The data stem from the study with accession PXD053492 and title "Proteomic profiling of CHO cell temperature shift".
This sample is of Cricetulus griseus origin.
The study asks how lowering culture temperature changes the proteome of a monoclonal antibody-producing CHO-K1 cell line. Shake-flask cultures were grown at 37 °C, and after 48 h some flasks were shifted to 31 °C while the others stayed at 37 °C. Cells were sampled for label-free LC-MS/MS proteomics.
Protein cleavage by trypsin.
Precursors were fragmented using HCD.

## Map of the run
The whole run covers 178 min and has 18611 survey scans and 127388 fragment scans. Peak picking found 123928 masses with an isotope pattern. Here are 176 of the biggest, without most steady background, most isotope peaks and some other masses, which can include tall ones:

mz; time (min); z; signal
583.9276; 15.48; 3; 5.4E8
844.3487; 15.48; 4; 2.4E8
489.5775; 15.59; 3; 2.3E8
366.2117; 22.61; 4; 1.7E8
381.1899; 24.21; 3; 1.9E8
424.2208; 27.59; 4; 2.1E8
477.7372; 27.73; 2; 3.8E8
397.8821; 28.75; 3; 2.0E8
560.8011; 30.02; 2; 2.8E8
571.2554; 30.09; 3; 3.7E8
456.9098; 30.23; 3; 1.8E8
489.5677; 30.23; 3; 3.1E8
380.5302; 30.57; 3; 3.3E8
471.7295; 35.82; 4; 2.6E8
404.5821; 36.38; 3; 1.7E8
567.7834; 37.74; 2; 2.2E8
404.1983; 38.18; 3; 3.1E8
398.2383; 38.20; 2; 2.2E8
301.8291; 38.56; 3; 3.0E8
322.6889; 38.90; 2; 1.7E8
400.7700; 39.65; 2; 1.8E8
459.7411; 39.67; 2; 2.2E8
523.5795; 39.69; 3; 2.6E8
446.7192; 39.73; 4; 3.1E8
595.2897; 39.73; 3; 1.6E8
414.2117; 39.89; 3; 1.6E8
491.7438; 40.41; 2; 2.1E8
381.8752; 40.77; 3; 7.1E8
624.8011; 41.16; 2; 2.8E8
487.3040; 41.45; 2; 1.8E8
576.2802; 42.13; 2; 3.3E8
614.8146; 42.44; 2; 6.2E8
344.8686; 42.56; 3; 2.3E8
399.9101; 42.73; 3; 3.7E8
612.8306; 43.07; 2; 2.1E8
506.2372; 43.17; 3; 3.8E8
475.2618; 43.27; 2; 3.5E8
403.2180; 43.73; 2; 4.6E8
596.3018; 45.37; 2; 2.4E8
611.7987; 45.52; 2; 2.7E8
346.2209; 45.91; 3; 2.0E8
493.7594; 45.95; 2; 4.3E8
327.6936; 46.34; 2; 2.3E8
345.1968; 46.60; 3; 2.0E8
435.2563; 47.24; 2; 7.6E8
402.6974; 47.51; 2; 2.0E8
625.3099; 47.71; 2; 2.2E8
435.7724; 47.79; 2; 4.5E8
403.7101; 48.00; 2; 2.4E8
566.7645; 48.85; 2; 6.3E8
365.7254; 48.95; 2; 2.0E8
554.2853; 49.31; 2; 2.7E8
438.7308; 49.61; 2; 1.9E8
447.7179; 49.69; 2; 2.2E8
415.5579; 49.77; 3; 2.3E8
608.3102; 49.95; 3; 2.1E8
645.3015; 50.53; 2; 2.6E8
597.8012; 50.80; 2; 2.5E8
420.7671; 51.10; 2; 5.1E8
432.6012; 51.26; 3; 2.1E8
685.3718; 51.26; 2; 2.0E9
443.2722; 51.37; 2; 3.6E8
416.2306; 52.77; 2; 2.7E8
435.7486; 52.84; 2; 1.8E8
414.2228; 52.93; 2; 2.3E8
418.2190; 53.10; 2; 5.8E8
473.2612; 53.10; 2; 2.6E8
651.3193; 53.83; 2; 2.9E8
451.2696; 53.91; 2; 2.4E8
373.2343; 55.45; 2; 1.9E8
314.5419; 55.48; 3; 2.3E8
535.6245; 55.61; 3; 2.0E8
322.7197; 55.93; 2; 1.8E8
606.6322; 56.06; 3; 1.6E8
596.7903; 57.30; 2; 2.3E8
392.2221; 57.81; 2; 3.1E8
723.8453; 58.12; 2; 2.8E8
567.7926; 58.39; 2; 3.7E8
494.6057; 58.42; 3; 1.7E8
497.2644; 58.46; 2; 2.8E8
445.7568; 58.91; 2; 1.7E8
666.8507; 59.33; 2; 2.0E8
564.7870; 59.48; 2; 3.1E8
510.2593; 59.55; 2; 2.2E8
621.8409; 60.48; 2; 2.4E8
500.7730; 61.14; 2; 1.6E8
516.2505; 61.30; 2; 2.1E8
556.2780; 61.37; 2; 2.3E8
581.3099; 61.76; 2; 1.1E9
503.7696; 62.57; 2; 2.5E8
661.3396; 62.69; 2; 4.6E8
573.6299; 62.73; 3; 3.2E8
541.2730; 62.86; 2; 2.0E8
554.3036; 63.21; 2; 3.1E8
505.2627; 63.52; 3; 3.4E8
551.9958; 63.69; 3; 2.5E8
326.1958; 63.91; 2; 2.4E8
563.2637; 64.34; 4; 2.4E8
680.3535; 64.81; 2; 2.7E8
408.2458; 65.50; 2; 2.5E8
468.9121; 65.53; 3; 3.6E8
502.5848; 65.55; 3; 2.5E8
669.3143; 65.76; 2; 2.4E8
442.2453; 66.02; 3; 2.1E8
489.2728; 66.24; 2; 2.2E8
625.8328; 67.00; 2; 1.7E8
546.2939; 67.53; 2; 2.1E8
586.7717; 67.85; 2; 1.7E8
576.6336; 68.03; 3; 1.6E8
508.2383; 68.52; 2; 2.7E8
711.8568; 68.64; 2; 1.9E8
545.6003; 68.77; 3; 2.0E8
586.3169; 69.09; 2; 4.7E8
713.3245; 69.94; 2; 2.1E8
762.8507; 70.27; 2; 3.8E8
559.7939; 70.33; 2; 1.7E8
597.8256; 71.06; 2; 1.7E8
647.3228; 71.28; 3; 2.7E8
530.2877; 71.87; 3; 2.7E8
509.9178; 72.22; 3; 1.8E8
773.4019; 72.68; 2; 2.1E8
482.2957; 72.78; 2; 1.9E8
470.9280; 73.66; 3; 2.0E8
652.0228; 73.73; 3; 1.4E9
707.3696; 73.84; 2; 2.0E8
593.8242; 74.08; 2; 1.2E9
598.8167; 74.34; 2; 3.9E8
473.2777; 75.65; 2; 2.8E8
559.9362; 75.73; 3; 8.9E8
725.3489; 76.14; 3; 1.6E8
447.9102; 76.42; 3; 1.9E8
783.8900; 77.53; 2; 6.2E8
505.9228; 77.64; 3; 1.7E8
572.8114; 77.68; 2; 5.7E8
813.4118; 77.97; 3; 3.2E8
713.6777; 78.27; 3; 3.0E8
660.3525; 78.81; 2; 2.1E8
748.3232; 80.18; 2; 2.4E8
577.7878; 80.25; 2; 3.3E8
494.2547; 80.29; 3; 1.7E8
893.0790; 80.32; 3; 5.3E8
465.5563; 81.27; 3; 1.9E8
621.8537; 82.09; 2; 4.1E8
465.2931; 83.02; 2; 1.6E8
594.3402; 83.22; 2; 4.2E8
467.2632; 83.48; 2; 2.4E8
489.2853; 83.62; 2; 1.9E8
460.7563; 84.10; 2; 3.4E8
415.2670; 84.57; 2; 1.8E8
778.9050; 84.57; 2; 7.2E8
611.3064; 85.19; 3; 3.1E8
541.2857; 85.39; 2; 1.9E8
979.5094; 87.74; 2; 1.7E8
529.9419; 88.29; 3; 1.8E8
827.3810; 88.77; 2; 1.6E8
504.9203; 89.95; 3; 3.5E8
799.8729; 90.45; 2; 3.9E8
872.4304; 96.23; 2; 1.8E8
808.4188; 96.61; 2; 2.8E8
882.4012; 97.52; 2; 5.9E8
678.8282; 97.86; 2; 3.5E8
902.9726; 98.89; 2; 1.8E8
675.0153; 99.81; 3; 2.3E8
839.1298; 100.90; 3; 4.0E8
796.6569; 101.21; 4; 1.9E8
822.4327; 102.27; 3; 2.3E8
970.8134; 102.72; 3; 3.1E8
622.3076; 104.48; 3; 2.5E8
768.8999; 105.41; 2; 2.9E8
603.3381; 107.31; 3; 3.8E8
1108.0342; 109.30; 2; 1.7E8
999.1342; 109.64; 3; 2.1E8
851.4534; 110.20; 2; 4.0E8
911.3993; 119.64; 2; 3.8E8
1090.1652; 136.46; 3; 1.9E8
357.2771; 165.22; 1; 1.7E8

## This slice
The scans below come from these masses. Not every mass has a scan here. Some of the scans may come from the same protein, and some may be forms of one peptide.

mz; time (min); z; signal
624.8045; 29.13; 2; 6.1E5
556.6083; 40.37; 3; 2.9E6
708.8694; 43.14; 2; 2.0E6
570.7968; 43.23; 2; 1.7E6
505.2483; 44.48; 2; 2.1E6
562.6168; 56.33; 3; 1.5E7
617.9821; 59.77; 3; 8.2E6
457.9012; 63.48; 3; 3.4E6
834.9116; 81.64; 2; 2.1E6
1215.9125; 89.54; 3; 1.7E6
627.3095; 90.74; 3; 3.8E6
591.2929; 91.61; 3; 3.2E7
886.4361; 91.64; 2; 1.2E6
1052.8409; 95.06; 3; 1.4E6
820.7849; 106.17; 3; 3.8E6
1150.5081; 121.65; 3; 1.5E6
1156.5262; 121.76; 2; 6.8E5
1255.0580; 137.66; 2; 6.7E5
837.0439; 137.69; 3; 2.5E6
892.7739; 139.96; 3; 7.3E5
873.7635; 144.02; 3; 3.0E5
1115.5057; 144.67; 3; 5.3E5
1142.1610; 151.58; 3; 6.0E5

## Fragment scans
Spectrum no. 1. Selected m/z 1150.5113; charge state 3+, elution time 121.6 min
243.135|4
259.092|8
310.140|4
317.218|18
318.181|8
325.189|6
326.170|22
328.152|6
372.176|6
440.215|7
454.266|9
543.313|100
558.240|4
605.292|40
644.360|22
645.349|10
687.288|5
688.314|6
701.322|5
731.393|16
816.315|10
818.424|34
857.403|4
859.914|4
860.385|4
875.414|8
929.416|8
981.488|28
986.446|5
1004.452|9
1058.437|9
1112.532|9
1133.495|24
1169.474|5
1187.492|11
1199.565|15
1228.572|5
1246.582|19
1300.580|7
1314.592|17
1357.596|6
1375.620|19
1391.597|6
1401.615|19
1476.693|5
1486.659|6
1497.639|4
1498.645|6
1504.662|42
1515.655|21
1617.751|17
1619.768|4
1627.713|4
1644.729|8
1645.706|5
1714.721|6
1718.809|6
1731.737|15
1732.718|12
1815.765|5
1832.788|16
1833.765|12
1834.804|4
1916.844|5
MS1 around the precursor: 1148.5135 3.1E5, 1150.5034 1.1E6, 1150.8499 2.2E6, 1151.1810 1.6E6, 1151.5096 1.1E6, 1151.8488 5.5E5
Possible identities: {"IGFPETTEEELEEITSENSDSMYSSTPEVKA": "99%"}
From: Serine-threonine kinase receptor-associated protein (Strap, A0A8C2LHH8)
Explained peaks:
y5 543.313
b13 1504.662
y8 818.424
y9 981.488
b10 1133.495
y6 644.360
int PEV 326.170
y14 1515.655
b12 1375.620
y13 1401.615
b11 1246.582
y3 317.218
b14 1617.751
y12 1314.592
y17 1832.788
y7 731.393
y16 1731.737
y11 1199.565
y10 1112.532
int PEVK 454.266
b9 1004.452
y15 1644.729
b8 875.414
int EE 259.092
b3 318.181
y16-NH3 1714.721
int PET 328.152
y14-NH3 1498.645
int EEL 372.176
b15 1718.809
b12-H2O 1357.596
b13-H2O 1486.659
y13++ 701.322
y17-NH3 1815.765
b9-H2O 986.446
b17-H2O 1916.844
b11-H2O 1228.572
b8-H2O 857.403
int PET-H2O 310.140
int EL 243.135
y14-H2O 1497.639
int PETTE 558.240

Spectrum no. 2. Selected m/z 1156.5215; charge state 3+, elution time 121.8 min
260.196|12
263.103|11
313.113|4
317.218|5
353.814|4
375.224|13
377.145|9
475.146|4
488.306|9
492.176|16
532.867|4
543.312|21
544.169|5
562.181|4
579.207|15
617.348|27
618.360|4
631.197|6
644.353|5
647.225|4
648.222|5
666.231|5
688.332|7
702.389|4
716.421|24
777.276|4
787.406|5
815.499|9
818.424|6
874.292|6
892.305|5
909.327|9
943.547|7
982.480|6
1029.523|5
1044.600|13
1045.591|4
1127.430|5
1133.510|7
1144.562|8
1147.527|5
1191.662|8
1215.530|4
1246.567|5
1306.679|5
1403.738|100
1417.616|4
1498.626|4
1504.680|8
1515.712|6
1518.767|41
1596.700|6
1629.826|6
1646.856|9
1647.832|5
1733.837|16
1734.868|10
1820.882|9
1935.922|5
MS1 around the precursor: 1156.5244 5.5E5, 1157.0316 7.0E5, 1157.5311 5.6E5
Possible identities: {"IGFPETTEEELEEITSENSDSM(ox)YSSTPEVKA via the M+2 peak": "85%", "IGFPETTEEELEEITSEN(deam)SDSM(ox)YSSTPEVKA via the M+1 peak": "5%"}
Either deamidation, or the instrument picked a heavier isotope.
From: Serine-threonine kinase receptor-associated protein (Strap, A0A8C2LHH8)
Explained peaks (top candidate):
y5 543.312
b13 1504.680
b10 1133.510
y8 818.424
y15-CH4SO 1596.700
y3 317.218
y6 644.353
b11 1246.567
y13 1417.616

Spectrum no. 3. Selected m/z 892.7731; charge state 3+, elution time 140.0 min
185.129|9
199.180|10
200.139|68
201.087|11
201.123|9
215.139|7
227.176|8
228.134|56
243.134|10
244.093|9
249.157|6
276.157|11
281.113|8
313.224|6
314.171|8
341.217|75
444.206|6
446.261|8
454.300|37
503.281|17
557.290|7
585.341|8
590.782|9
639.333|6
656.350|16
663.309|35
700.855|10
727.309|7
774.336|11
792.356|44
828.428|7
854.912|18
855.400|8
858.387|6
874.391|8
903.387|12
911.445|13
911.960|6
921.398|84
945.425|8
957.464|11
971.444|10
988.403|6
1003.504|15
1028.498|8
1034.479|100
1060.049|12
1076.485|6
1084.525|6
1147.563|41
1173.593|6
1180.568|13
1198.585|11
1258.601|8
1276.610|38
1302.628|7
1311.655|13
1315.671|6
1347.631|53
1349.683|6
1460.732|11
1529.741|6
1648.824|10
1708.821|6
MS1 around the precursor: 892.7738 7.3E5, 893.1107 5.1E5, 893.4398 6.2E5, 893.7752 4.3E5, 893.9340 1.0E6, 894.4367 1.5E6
Possible identities: {"NILIMAGDEASTIAEIIEEC(cam)GGLEK": "99%"}
From: Importin subunit alpha-4 isoform X3 (Kpna3, A0A9J7J5Y7)
Explained peaks:
y9 1034.479
y8 921.398
b3 341.217
a2 200.139
b2 228.134
y12 1347.631
y7 792.356
y10 1147.563
y11 1276.610
b4 454.300
y6 663.309
y5 503.281
b13-H2O 1311.655
y8-H2O 903.387
b12-H2O 1198.585
int EA 201.087
b9 957.464
y7-H2O 774.336
y2 276.157
y13 1460.732
int IL-CO 199.180
y15 1648.824
int EI 243.134
int AGD 244.093
int IA 185.129
b10 1028.498
int IAE 314.171
int IL 227.176
b5 585.341
y11-H2O 1258.601
y4 446.261
int TI 215.139
b8 828.428
b15 1529.741
a3 313.224

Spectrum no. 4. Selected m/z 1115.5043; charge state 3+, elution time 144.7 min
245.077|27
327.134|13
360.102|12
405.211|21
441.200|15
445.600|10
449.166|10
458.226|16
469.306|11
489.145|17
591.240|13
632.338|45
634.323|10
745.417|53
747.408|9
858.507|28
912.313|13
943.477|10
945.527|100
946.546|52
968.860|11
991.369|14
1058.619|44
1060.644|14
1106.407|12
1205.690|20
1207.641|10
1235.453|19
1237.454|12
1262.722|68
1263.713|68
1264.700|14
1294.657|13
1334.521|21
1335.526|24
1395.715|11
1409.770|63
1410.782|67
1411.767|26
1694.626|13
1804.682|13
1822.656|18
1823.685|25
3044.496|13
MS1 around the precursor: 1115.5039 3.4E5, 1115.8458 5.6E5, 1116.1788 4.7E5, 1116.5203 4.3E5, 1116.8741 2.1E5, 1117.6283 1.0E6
Possible identities: {"QTDISEDSDDEVDEDEIFGFISLLNLTER": "99%"}
From: BRCA2 and CDKN1A-interacting protein (Bccip, G3IGN7)
Explained peaks:
y8 945.527
y11 1262.722
y12 13C 1410.782
y12 1409.770
y6 745.417
y5 632.338
y9 1058.619
y7 858.507
int ED 245.077
b12 13C 1335.526
b12 1334.521
y3 405.211
y10 1205.690
b11 1235.453
b16 1822.656
int DEDE 489.145
b4 458.226
b4-NH3 441.200
b9 991.369
b16-H2O 1804.682
b3-H2O 327.134
int DDE 360.102
b10 1106.407

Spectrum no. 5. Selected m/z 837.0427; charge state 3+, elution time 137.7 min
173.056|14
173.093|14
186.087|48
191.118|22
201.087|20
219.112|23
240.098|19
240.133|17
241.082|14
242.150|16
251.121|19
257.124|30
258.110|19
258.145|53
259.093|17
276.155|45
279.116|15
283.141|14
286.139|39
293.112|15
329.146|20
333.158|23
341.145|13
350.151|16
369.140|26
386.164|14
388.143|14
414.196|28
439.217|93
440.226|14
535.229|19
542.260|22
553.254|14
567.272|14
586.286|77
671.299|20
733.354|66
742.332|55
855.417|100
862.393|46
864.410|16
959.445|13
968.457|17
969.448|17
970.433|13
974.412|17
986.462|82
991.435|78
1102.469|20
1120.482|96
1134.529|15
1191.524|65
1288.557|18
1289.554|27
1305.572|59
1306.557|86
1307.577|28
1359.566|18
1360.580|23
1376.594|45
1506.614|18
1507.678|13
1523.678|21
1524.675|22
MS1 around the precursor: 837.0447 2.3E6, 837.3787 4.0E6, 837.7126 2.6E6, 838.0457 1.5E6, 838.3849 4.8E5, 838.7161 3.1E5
Possible identities: {"DGLQQEALMFANAEEEFFYEK": "99%"}
From: BRCA2 and CDKN1A-interacting protein (Bccip, G3IGN7)
Explained peaks:
b8 855.417
y8 1120.482
y3 439.217
b9 986.462
y7 991.435
y4 586.286
y5 733.354
y9 1191.524
y10 1305.572
b7 742.332
a3 258.145
int AN 186.087
y6 862.393
y2 276.155
y11 1376.594
b3 286.139
int QQ 257.124
b4 414.196
y10-NH3 13C 1289.554
int FAN 333.158
y11-NH3 13C 1360.580
int FA 219.112
y12 13C 1524.675
int FA-CO 191.118
b5 542.260
y12 1523.678
b6 671.299
int EA 201.087
y8-H2O 1102.469
int QEA 329.146
int QE-H2O 240.098
int MF-CO 251.121
int QE 258.110
y10-NH3 1288.557
y11-NH3 1359.566
y12-NH3 1506.614
y7-NH3 974.412
b9-NH3 969.448
b9-H2O 968.457
int EE 259.093
int MFA 350.151
int LQ 242.150
int YE 293.112
int MF 279.116
int QQE 386.164
int EA-CO 173.093
b2 173.056
int EE-H2O 241.082

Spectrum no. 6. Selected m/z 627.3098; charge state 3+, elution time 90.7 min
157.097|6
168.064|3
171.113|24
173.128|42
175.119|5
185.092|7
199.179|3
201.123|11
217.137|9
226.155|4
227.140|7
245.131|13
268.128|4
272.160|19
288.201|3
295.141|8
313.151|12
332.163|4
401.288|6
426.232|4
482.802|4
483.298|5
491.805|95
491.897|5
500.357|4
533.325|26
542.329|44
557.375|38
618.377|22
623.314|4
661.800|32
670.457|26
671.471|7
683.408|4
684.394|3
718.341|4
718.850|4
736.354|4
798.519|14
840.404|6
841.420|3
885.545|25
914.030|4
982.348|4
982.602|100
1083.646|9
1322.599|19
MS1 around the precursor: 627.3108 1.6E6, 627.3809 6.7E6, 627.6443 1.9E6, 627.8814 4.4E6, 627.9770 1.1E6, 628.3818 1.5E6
Possible identities: {"TVMLIPDDKMSEIMEK": "90%"}
From: BRCA2 and CDKN1A-interacting protein (Bccip, G3IGN7)
Explained peaks:
a2 173.128
y11++ 661.800
y11 1322.599
b2 201.123
y14++ 840.404
b3 332.163
y6 736.354
y12++ 718.341

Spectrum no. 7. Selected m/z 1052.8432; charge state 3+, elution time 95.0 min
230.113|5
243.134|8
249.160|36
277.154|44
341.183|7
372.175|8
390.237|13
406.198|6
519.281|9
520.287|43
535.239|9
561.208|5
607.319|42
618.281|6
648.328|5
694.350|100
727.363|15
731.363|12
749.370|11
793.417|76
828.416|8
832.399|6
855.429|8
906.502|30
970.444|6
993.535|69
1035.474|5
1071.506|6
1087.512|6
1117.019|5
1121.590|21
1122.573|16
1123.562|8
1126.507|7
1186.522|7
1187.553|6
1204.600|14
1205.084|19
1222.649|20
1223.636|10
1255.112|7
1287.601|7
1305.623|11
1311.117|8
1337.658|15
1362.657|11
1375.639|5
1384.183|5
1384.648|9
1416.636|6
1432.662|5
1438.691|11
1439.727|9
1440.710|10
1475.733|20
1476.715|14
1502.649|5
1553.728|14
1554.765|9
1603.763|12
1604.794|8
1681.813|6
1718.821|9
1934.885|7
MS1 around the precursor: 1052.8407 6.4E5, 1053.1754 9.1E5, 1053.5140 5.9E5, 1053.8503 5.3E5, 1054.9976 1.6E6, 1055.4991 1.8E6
Possible identities: {"IYLEETPDKSEGIQDTDTQSLVSSPFTR": "99%"}
From: Rho guanine nucleotide exchange factor 12 (H671_4g13247, A0A061I7K2)
Explained peaks:
y6 694.350
y7 793.417
y9 993.535
b2 277.154
y4 520.287
y5 607.319
a2 249.160
y8 906.502
y10 1121.590
b13 1475.733
y11 1222.649
y12 1337.658
y14 1553.728
y22++ 1204.600
b3 390.237
b14 1603.763
b6-H2O 731.363
y13 1438.691
b11 1305.623
b12 1362.657
b6 749.370
y26++ 1440.710
int YLEE 535.239
b15 1718.821
b4 519.281
int LEE 372.175
int LE 243.134
b7-H2O 828.416
y24-NH3++ 1311.117
b11-H2O 1287.601
y23++ 1255.112
b17 1934.885
int PDK 341.183
y15-H2O++ 832.399
int YLE 406.198
y15 1681.813
b20-H2O++ 1117.019
y25-NH3++ 1375.639
b26-NH3++ 1432.662
int TQ 230.113
b5 648.328

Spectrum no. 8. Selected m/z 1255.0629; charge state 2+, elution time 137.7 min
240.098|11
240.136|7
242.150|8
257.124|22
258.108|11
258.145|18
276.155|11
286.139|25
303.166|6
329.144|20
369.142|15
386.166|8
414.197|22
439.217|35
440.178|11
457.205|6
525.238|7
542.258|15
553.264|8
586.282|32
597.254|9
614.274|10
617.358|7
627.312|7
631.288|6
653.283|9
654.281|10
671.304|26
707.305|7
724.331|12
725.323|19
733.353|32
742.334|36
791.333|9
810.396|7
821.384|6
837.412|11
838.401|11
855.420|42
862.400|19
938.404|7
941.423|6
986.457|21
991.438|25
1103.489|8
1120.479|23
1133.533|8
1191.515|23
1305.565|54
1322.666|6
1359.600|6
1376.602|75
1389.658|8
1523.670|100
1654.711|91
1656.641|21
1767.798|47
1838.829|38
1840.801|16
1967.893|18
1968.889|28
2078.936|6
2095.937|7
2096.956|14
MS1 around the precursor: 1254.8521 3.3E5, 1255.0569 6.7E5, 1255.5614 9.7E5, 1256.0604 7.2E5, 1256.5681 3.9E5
The same neutral mass as scan 5, in a different charge state and at about the same time. Shared peaks include scan 5's y5, y6, y7, y8, y9, y10, y11 and y12.
Possible identities: {"DGLQQEALMFANAEEEFFYEK": "99%"}
From: BRCA2 and CDKN1A-interacting protein (Bccip, G3IGN7)
Explained peaks:
y12 1523.670
y13 1654.711
y11 1376.602
y10 1305.565
y14 1767.798
b8 855.420
y15 1838.829
b7 742.334
y3 439.217
y4 586.282
y5 733.353
y16 13C 1968.889
b6 671.304
b3 286.139
y7 991.438
y8 1120.479
y9 1191.515
int QQ 257.124
b4 414.197
b9 986.457
int QEA 329.144
y6 862.400
b7-NH3 725.323
a3 258.145
y16 1967.893
b5 542.258
y17 13C 2096.956
b7-H2O 724.331
int QE-H2O 240.098
int FYE 440.178
b8-H2O 837.412
int QE 258.108
b8-NH3 838.401
y2 276.155
b6-NH3 654.281
y10++ 653.283
b10 1133.533
int LQ 242.150
b13 1389.658
y18-H2O++ 1103.489
int QQE 386.166
y17 2095.937
b5-NH3 525.238
y17-NH3 2078.936
int QQEA 457.205

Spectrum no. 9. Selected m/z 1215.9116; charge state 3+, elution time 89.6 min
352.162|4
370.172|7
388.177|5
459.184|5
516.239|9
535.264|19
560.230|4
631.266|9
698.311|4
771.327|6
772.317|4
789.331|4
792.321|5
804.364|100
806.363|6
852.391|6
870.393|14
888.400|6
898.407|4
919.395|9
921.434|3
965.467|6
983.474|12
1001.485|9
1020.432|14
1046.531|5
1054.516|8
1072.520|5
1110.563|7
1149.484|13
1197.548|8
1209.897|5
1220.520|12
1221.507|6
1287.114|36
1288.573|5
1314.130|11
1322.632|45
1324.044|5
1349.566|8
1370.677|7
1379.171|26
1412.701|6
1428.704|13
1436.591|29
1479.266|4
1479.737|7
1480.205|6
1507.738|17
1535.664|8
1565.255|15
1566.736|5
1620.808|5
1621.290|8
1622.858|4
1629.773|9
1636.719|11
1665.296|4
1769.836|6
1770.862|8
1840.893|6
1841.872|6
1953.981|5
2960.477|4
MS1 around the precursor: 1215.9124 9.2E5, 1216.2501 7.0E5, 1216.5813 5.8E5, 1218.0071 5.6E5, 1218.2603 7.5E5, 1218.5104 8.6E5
Possible identities: {"ATGSAQDGTVIAPSRPLGDTLTVSEAETDPGDSLC(cam)R via the M+1 peak": "99%"}
From: Rho guanine nucleotide exchange factor 12 (H671_4g13247, A0A061I7K2)
Explained peaks:
y7 804.364
y25++ 1322.632
y24++ 1287.114
y13 1436.591
y26++ 1379.171
y4 535.264
y29++ 1507.738
y30++ 1565.255
y9 1020.432
b10-H2O 870.393
y10 1149.484
y27++ 1428.704
y11 1220.520
b11-H2O 983.474
y25-NH3++ 1314.130
y15 1636.719
y8 919.395
b6 516.239
b7 631.266
b11 1001.485
y14 1535.664
y12 1349.566
b12-H2O 1054.516
y26-NH3++ 1370.677
b5-H2O 370.172
b15 1412.701
b9-H2O 771.327
b10 888.400
b12 1072.520
b22-H2O++ 1046.531
parent-NH3+++ 1209.897
b5 388.177
b9 789.331
b17 1622.858
b9-NH3 772.317

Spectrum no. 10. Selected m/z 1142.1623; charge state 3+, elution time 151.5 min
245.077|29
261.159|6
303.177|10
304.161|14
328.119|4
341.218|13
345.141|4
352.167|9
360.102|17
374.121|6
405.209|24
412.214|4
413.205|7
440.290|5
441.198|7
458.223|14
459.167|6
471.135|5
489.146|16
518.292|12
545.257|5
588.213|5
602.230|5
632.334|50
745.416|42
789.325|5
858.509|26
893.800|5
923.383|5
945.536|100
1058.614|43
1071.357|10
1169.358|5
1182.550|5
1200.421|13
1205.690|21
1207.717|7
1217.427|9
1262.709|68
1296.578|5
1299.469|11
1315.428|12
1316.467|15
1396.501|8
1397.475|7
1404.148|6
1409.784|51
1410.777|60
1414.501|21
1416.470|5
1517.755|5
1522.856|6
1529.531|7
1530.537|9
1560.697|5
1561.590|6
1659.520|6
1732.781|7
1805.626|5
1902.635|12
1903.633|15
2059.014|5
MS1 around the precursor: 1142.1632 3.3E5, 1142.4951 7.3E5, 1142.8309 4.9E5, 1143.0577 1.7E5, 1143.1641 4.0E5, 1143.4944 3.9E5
Relative to scan 4, the neutral mass is about 79.97 Da heavier. Recurring here: that scan's y5, y6, y7, y8, y9, y10, y11 and y12. Shifted by that mass: scan 4's b9 to 1071.357, b11 to 1315.428, b12 to 1414.501, b16 to 1902.635.
Possible identities: {"QTDISEDS(ph)DDEVDEDEIFGFISLLNLTER": "95%"}
From: BRCA2 and CDKN1A-interacting protein (Bccip, G3IGN7)
Explained peaks:
y8 945.536
y11 1262.709
y12 13C 1410.777
y12 1409.784
y5 632.334
y9 1058.614
y6 745.416
int ED 245.077
y7 858.509
y3 405.209
b12 1414.501
y10 1205.690
int DDE 360.102
int DEDE 489.146
b16 13C 1903.633
y2 304.161
b4 458.223
int LLN 341.218
y4 518.292
b16 1902.635
b11 1315.428
b9 1071.357
int FGF 352.167
b13 13C 1530.537
b11-H3PO4 1217.427
b12-H2O 1396.501
b13 1529.531
b12-NH3 1397.475
b4-NH3 441.198
int IF 261.159
int EDE 374.121
y13 1522.856
b5 545.257
b7 789.325
b10-NH3 1169.358
b3 345.141
b3-NH3 328.119

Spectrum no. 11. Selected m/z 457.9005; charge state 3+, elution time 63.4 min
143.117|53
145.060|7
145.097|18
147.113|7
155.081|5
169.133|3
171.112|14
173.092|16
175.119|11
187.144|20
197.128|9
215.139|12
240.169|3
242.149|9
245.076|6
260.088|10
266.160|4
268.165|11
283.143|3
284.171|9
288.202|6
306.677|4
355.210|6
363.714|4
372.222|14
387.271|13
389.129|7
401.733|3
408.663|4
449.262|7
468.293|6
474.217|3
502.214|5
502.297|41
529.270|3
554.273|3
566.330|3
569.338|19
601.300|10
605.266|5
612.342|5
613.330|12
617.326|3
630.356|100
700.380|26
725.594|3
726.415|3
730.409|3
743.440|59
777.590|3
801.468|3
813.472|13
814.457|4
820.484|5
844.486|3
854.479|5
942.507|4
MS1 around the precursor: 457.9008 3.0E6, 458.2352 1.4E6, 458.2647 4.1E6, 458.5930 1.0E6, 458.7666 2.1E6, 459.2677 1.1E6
Possible identities: {"AVSGDELMTLAHK": "99%"}
From: Serine-threonine kinase receptor-associated protein (Strap, A0A8C2LHH8)
Explained peaks:
a2 143.117
y6 700.380
y5 569.338
b2 171.112
y7 813.472
int SGD 260.088
y11++ 601.300
y2 284.171
y1 147.113
int SGDE 389.129
y3 355.210
y4 468.293
y2-H2O 266.160
y8 942.507
y9++ 529.270

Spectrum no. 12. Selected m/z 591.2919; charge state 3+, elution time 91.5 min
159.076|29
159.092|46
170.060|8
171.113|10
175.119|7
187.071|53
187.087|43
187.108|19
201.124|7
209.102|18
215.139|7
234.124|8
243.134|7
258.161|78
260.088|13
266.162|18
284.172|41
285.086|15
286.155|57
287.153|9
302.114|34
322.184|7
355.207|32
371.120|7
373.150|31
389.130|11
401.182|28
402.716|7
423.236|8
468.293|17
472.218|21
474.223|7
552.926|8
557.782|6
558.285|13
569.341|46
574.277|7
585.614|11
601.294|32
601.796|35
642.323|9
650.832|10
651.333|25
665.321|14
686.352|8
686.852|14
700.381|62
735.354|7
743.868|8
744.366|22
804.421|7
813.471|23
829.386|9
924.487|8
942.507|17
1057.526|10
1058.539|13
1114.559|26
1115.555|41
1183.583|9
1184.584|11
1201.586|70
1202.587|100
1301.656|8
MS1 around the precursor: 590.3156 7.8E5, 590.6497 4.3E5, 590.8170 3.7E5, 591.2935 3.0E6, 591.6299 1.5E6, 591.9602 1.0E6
Compared with scan 11, this peptide measures about 400.17 Da heavier. Recurring here: that scan's y2, y3, y4, y5, y6, y7, y8 and y11++.
Possible identities: {"VWDAVSGDELMTLAHK": "99%"}
From: Serine-threonine kinase receptor-associated protein (Strap, A0A8C2LHH8)
Explained peaks:
y11 13C 1202.587
a2 258.161
y11 1201.586
y6 700.381
b2 286.155
int DA 187.071
y5 569.341
imm W 159.092
y2 284.172
y11++ 13C 601.796
int WD 302.114
y3 355.207
y11++ 601.294
int WDA 373.150
int DA-CO 159.076
b3 401.182
y10 1114.559
y7 813.471
b4 472.218
int VS 187.108
int AH 209.102
y2-H2O 266.162
y4 468.293
y8 942.507
y13++ 13C 686.852
int SGD 260.088
y9 13C 1058.539
y11-H2O 13C 1184.584
int SGDE 389.130
parent-NH3+++ 585.614
int AV 171.113
y9 1057.526
y12++ 650.832
y11-H2O 1183.583
y12-NH3++ 642.323
y13++ 686.352
y14++ 743.868
int TLAH 423.236
int TL 215.139
int EL 243.134
y14-NH3++ 735.354
y10++ 557.782

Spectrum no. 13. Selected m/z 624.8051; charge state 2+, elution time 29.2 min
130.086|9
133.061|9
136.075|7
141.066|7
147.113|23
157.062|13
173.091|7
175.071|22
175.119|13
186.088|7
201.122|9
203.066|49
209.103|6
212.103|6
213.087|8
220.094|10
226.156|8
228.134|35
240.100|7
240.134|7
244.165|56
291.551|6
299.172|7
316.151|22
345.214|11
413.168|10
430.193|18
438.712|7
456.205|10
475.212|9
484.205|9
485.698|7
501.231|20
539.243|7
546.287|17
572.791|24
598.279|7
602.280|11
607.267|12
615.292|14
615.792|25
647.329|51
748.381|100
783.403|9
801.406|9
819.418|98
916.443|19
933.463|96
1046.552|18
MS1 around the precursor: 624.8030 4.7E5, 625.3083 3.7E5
Possible identities: {"SDLNATTNSTPK": "99%"}
From: Jupiter microtubule associated homolog 2 isoform X2 (Jpt2, A0A8C2MYN5)
Explained peaks:
y7 748.381
y8 819.418
y9 933.463
y2 244.165
y6 647.329
b2 203.066
int LN 228.134
y1 147.113
b3 316.151
a2 175.071
b5 501.231
y9-NH3 916.443
b4 430.193
y10 1046.552
y5 546.287
b6 602.280
y3 345.214
b4-NH3 413.168
b5-NH3 484.205
y1-NH3 130.086
y8-H2O 801.406
y2-H2O 226.156
int LNA 299.172
int NA 186.088
int AT 173.091

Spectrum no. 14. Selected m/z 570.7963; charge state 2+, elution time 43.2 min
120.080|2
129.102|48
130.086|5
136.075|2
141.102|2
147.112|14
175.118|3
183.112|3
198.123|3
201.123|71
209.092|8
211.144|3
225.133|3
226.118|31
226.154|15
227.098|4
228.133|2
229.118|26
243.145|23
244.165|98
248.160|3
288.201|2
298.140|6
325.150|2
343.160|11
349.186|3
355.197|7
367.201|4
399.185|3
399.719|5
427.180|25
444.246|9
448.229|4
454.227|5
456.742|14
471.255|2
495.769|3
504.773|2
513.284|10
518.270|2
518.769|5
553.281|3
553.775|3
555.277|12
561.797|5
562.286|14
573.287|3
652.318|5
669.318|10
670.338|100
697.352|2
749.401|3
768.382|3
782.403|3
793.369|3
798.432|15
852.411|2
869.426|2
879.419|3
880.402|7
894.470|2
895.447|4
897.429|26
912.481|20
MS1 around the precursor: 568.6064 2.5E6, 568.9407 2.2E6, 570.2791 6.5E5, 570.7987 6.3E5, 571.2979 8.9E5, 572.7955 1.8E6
Possible identities: {"DLNKPEAEPK": "99%"}
From: Serine-threonine kinase receptor-associated protein (Strap, A0A8C2LHH8)
Explained peaks:
y6 670.338
y2 244.165
a2 201.123
y1-H2O 129.102
b8 897.429
b2 229.118
int PEAE 427.180
int NK 243.145
y8 912.481
y2-H2O 226.154
y7 798.432
y1 147.112
y8++ 456.742
parent-NH3++ 562.286
y5-H2O 555.277
b3 343.160
y9++ 513.284
y4 444.246
b8-NH3 880.402
y3-H2O 355.197
int PEA 298.140
b4-NH3 454.227
parent-H2O++ 561.797
y7++ 399.719
y1-NH3 130.086
y8-NH3++ 448.229
y8-NH3 895.447
b7 768.382
y5 573.287
b8-H2O 879.419
y8-H2O 894.470
int LN 228.133
b3-H2O 325.150
b6 697.352
b4 471.255
y9-NH3++ 504.773

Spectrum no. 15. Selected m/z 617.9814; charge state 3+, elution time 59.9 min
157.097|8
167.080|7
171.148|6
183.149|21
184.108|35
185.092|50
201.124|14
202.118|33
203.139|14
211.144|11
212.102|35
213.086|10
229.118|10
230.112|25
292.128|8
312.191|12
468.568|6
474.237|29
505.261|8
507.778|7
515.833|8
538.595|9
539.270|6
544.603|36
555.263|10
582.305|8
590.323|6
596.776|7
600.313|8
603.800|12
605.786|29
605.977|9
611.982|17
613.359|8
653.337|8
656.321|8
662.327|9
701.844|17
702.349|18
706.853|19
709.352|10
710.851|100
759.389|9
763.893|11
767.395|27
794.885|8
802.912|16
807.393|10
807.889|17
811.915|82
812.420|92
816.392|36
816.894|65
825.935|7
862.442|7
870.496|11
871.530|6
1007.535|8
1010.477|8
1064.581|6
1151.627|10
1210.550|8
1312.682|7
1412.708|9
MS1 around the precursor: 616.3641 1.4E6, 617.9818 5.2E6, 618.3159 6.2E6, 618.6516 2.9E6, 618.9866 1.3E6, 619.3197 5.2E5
Possible identities: {"QTPLTC(cam)SGHTRPVVDLA": "99%"}
From: Serine-threonine kinase receptor-associated protein (Strap, A0A8C2LHH8)
Explained peaks:
y15++ 13C 812.420
y15++ 811.915
b15-NH3++ 816.894
b15-H2O++ 816.392
b2-H2O 212.102
a2 202.118
b2 230.112
y13++ 706.853
parent-H2O+++ 611.982
y15-H2O++ 802.912
y2 203.139
int TPL 312.191
y8 870.496
y11 1151.627
b13-H2O++ 709.352
b2-NH3 213.086
y13 1412.708
b14-NH3++ 759.389
y12++ 656.321
y6 613.359
y16++ 862.442
y10 1064.581

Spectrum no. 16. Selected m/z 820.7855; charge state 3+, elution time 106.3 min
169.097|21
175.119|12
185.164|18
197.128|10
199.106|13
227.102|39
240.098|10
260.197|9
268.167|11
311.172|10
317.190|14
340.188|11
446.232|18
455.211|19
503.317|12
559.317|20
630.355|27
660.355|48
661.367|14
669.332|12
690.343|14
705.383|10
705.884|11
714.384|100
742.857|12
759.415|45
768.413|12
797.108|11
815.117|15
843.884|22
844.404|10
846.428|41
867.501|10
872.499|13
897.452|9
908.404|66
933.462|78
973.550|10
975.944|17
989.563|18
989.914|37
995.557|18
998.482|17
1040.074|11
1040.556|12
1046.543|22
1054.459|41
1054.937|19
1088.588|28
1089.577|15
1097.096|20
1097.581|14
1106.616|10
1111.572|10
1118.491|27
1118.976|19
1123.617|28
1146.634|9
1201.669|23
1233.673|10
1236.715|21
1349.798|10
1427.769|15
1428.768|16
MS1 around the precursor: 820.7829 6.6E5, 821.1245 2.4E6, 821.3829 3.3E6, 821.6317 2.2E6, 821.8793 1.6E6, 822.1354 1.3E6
Possible identities: {"APVNTGELTDLLIQQNHIGSVIK": "99%"}
From: BRCA2 and CDKN1A-interacting protein (Bccip, G3IGN7)
Explained peaks:
y20-NH3++ 1088.588
y10 1123.617
b2 169.097
y11 1236.715
y20++ 1097.096
y9 995.557
y18++ 989.563
b10 998.482
parent-NH3+++ 815.117
b7 669.332
y5 503.317
y19++ 1040.074
b3 268.167
y22+++ 797.108
y10-NH3 1106.616
y8 867.501
int PVN 311.172
y12 1349.798
b11 1111.572
y21++ 1146.634
y2 260.197
Likely co-fragmented peptide: AKVDEFPLC(cam)GHMVSDEYEQLSSEALEAAR [z=4] - y1 175.119, y5 559.317, y6 630.355, b6 690.343, y8 846.428, y9 933.462, y10 1046.543

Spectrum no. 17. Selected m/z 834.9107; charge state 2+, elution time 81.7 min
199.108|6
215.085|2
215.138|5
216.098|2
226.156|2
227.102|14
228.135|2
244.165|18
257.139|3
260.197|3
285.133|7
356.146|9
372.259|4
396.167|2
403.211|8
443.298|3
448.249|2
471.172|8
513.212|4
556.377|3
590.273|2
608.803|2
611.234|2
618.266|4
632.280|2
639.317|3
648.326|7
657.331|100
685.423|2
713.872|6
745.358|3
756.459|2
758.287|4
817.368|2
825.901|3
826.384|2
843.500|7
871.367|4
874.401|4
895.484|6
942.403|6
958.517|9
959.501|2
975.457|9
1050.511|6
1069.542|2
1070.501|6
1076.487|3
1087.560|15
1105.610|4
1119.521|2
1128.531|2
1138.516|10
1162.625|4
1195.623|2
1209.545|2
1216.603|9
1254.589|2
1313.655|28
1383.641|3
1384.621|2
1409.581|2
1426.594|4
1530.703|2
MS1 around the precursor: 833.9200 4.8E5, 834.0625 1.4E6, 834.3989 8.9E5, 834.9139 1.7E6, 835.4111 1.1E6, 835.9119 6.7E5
Possible identities: {"C(pyrocam)VLPEEDSAELAKPK": "75%", "none of these": "25%"}
From: Serine-threonine kinase receptor-associated protein (Strap, A0A8C2LHH8), if the peptide is right
Explained peaks:
y12++ 657.331
y12 1313.655
y2 244.165
y10 1087.560
int PE 227.102
y11 1216.603
y9 958.517
int PEE 356.146
int PEED 471.172
y12-H2O++ 648.326
int PE-CO 199.108
y13++ 713.872
y3 372.259
y5 556.377
y4 443.298
parent-H2O++ 825.901
y2-H2O 226.156
y7 756.459
y6 685.423
a2 215.085
y10-H2O 1069.542
y11++ 608.803

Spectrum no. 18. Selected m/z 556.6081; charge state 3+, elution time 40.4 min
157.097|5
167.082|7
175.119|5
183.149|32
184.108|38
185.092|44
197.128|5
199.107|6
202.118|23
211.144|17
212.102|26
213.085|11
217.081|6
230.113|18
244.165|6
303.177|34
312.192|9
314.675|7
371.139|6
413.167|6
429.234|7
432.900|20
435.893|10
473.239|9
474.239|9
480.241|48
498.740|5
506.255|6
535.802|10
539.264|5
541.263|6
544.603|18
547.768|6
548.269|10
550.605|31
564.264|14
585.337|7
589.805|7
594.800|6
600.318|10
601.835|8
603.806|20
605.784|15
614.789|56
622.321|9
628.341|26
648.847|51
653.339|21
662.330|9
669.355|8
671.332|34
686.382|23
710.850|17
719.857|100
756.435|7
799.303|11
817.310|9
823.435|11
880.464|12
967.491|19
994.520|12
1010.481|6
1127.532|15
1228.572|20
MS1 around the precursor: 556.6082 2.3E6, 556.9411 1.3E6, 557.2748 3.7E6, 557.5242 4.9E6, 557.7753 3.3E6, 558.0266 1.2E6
Relative to scan 15, the neutral mass is about 184.12 Da lighter. Recurring here: scan 15's b2. Moved by the same mass, divided by the ion's charge: scan 15's y6 to 429.234 (y4 here), y8 to 686.382 (y6 here), y10 to 880.464 (y8 here), y11 to 967.491 (y9 here), y12++ to 564.264 (y10++ here).
Possible identities: {"QTPLTC(cam)SGHTRPVVD": "99%"}
From: Serine-threonine kinase receptor-associated protein (Strap, A0A8C2LHH8)
Explained peaks:
y13++ 719.857
y11++ 614.789
y13+++ 480.241
y12++ 671.332
int PL-CO 183.149
parent-H2O+++ 550.605
b2-H2O 212.102
y6 686.382
a2 202.118
y11 1228.572
y9 967.491
b2 230.113
y13-H2O++ 710.850
int PL 211.144
y11-H2O++ 605.784
y10 1127.532
y10++ 564.264
y8 880.464
b2-NH3 213.085
y7 823.435
int TPL 312.192
y12-H2O++ 662.330
y6-NH3 669.355
y4 429.234
y5 585.337
int TP 199.107
int PV 197.128

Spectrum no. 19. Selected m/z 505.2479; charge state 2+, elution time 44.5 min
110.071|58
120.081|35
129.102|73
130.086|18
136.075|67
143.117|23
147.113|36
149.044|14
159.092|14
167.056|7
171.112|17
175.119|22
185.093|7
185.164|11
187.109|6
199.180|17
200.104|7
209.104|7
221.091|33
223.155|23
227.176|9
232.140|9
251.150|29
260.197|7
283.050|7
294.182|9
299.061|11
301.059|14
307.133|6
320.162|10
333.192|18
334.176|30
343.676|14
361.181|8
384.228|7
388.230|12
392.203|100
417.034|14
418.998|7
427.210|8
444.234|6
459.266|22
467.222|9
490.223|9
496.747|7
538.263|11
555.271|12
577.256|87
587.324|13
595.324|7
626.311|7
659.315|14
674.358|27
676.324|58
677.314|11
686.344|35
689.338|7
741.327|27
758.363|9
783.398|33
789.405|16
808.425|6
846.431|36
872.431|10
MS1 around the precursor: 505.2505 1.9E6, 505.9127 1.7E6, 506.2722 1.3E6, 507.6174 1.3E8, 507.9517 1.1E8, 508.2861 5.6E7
Possible identities: {"YGLVSEEGR": "99%"}
From: Rho guanine nucleotide exchange factor 12 (H671_4g13247, A0A061I7K2)
Explained peaks:
y5 577.256
imm Y 136.075
y6 676.324
y8 846.431
b2 221.091
b3 334.176
y1 175.119
y7 789.405
y4 490.223
y2 232.140
y3 361.181
Likely co-fragmented peptide: HAAFQADVSQAAAAR [z=3] - b2 209.104, y4 388.230, b4 427.210, y5 459.266, y6 587.324, y7 674.358, b7 741.327

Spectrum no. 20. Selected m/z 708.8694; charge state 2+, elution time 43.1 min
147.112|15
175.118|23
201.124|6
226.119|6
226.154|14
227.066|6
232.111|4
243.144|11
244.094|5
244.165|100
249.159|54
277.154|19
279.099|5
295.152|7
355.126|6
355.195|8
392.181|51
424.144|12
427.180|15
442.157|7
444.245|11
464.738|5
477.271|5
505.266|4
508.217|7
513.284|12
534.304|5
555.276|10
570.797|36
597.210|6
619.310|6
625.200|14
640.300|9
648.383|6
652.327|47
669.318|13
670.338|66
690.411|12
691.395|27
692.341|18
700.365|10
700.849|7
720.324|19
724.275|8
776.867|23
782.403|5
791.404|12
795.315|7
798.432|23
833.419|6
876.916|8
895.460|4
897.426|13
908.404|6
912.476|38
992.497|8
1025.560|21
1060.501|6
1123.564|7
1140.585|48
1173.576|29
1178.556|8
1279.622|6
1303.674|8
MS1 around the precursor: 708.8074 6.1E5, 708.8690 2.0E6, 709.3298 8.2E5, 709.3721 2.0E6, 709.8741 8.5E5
Compared with scan 14, this peptide measures about 276.15 Da heavier. Shared peaks include scan 14's y1, y2, y4, y6, y7, y8 and y9++. Moved by the same mass: scan 14's b2 to 505.266 (b4 here), b3 to 619.310 (b5 here), b8 to 1173.576 (b10 here).
Possible identities: {"IYDLNKPEAEPK": "99%"}
From: Serine-threonine kinase receptor-associated protein (Strap, A0A8C2LHH8)
Explained peaks:
y2 244.165
y6 670.338
a2 249.159
b3 392.181
y10 1140.585
y11++ 652.327
y8 912.476
y10++ 570.797
b10 1173.576
y7 798.432
y9 1025.560
b2 277.154
int PEAE 427.180
y1 147.112
y2-H2O 226.154
y9++ 513.284
y4 444.245
int NK 243.144
y5-H2O 555.276
y3-H2O 355.195
y10-NH3 1123.564
b5 619.310
int YD 279.099
a4 477.271
b4 505.266

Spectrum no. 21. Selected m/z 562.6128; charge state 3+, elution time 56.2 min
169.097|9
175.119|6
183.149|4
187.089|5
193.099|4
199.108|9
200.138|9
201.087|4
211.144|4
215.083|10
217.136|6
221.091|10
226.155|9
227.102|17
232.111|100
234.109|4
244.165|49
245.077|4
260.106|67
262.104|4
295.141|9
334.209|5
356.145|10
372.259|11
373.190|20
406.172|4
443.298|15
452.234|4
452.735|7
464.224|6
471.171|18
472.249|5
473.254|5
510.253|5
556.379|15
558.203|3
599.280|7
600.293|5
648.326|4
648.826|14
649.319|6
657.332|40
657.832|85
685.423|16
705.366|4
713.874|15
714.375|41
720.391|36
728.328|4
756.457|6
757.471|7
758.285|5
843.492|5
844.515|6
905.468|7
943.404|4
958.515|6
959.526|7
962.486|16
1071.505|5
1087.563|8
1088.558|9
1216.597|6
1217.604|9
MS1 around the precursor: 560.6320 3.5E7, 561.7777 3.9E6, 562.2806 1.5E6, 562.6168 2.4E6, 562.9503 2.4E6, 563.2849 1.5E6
Possible identities: {"C(cam)VLPEEDSAELAKPK": "90%"}
From: Serine-threonine kinase receptor-associated protein (Strap, A0A8C2LHH8)
Explained peaks:
a2 232.111
b2 260.106
y2 244.165
y12++ 657.332
b3 373.190
int PEED 471.171
int PE 227.102
y6 685.423
y5 556.379
y13++ 713.874
y4 443.298
y12-NH3++ 648.826
y3 372.259
int PEE 356.145
int PE-CO 199.108
int AK 200.138
y10 13C 1088.558
y2-H2O 226.155
y10 1087.563
y9 13C 959.526
b5 599.280
y7 756.457
y9 958.515
y11 1216.597
y6-H2O++ 334.209
y11-NH3++ 600.293
y8 843.492
int LP-CO 183.149
y12-H2O++ 648.326
b4-H2O 452.234
y13-NH3++ 705.366
int AE 201.087
b6 728.328
int ED 245.077
int LP 211.144
int PEEDS 558.203

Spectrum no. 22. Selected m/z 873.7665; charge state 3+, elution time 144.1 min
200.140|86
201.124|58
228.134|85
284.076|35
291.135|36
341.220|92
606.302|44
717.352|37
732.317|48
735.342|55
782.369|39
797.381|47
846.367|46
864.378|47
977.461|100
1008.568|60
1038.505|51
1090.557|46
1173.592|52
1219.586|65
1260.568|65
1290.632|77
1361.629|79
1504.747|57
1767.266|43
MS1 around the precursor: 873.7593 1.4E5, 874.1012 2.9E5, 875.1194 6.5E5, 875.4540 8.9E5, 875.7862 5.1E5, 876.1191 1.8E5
Relative to scan 3, this peptide measures about 57.02 Da lighter. Shared peaks include scan 3's b2 and b3. Moved by the same mass: that scan's y6 to 606.302, y7 to 735.342, y8 to 864.378, y9 to 977.461, y10 to 1090.557.
Possible identities: {"NILIMAGDEASTIAEIIEECGGLEK": "90%"}
From: Importin subunit alpha-4 isoform X3 (Kpna3, A0A9J7J5Y7)
Explained peaks:
y9 977.461
b3 341.220
a2 200.140
b2 228.134
y12 1290.632
y11 1219.586
y14 1504.747
y7 735.342
y8 864.378
y10 1090.557
y8-H2O 846.367
y6 606.302

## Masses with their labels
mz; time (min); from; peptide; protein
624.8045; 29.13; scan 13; SDLNATTNSTPK; Jpt2
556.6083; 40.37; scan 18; QTPLTC(cam)SGHTRPVVD; Strap
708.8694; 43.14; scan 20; IYDLNKPEAEPK; Strap
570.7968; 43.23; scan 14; DLNKPEAEPK; Strap
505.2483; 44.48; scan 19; YGLVSEEGR; Rho guanine nucleotide exchange factor 12 (A0A061I7K2)
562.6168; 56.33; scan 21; C(cam)VLPEEDSAELAKPK; Strap
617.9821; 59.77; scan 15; QTPLTC(cam)SGHTRPVVDLA; Strap
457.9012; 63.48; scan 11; AVSGDELMTLAHK; Strap
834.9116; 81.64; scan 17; C(pyrocam)VLPEEDSAELAKPK (uncertain); Strap, if the peptide is right
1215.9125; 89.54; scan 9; ATGSAQDGTVIAPSRPLGDTLTVSEAETDPGDSLC(cam)R via the M+1 peak; Rho guanine nucleotide exchange factor 12 (A0A061I7K2)
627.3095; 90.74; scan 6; TVMLIPDDKMSEIMEK; Bccip
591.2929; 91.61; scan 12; VWDAVSGDELMTLAHK; Strap
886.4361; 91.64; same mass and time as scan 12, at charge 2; VWDAVSGDELMTLAHK; Strap
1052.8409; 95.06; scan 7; IYLEETPDKSEGIQDTDTQSLVSSPFTR; Rho guanine nucleotide exchange factor 12 (A0A061I7K2)
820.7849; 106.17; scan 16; APVNTGELTDLLIQQNHIGSVIK; Bccip
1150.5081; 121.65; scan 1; IGFPETTEEELEEITSENSDSMYSSTPEVKA; Strap
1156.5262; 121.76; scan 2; IGFPETTEEELEEITSENSDSM(ox)YSSTPEVKA via the M+2 peak; Strap
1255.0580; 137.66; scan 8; DGLQQEALMFANAEEEFFYEK; Bccip
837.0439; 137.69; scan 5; DGLQQEALMFANAEEEFFYEK; Bccip
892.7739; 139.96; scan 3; NILIMAGDEASTIAEIIEEC(cam)GGLEK; Kpna3
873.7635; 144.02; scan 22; NILIMAGDEASTIAEIIEECGGLEK; Kpna3
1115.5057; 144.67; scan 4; QTDISEDSDDEVDEDEIFGFISLLNLTER; Bccip
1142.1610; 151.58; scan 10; QTDISEDS(ph)DDEVDEDEIFGFISLLNLTER; Bccip

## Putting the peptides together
- Scans 1, 2, 11, 12, 14, 15, 18, 20 and 21: 8 peptides of Serine-threonine kinase receptor-associated protein (Strap, A0A8C2LHH8). These scans cover residues 5-21, 85-100, 126-137 and 305-350 of its 350 residues. Scan 17 may belong here too.
- Scans 4, 5, 6, 8, 10 and 16: 4 peptides of BRCA2 and CDKN1A-interacting protein (Bccip, G3IGN7). These scans cover residues 84-135, 238-258 and 291-306 of its 313 residues.
- Scans 7, 9 and 19: 3 peptides of Rho guanine nucleotide exchange factor 12 (H671_4g13247, A0A061I7K2). These scans cover residues 256-291, 318-345 and 1284-1292 of its 1625 residues.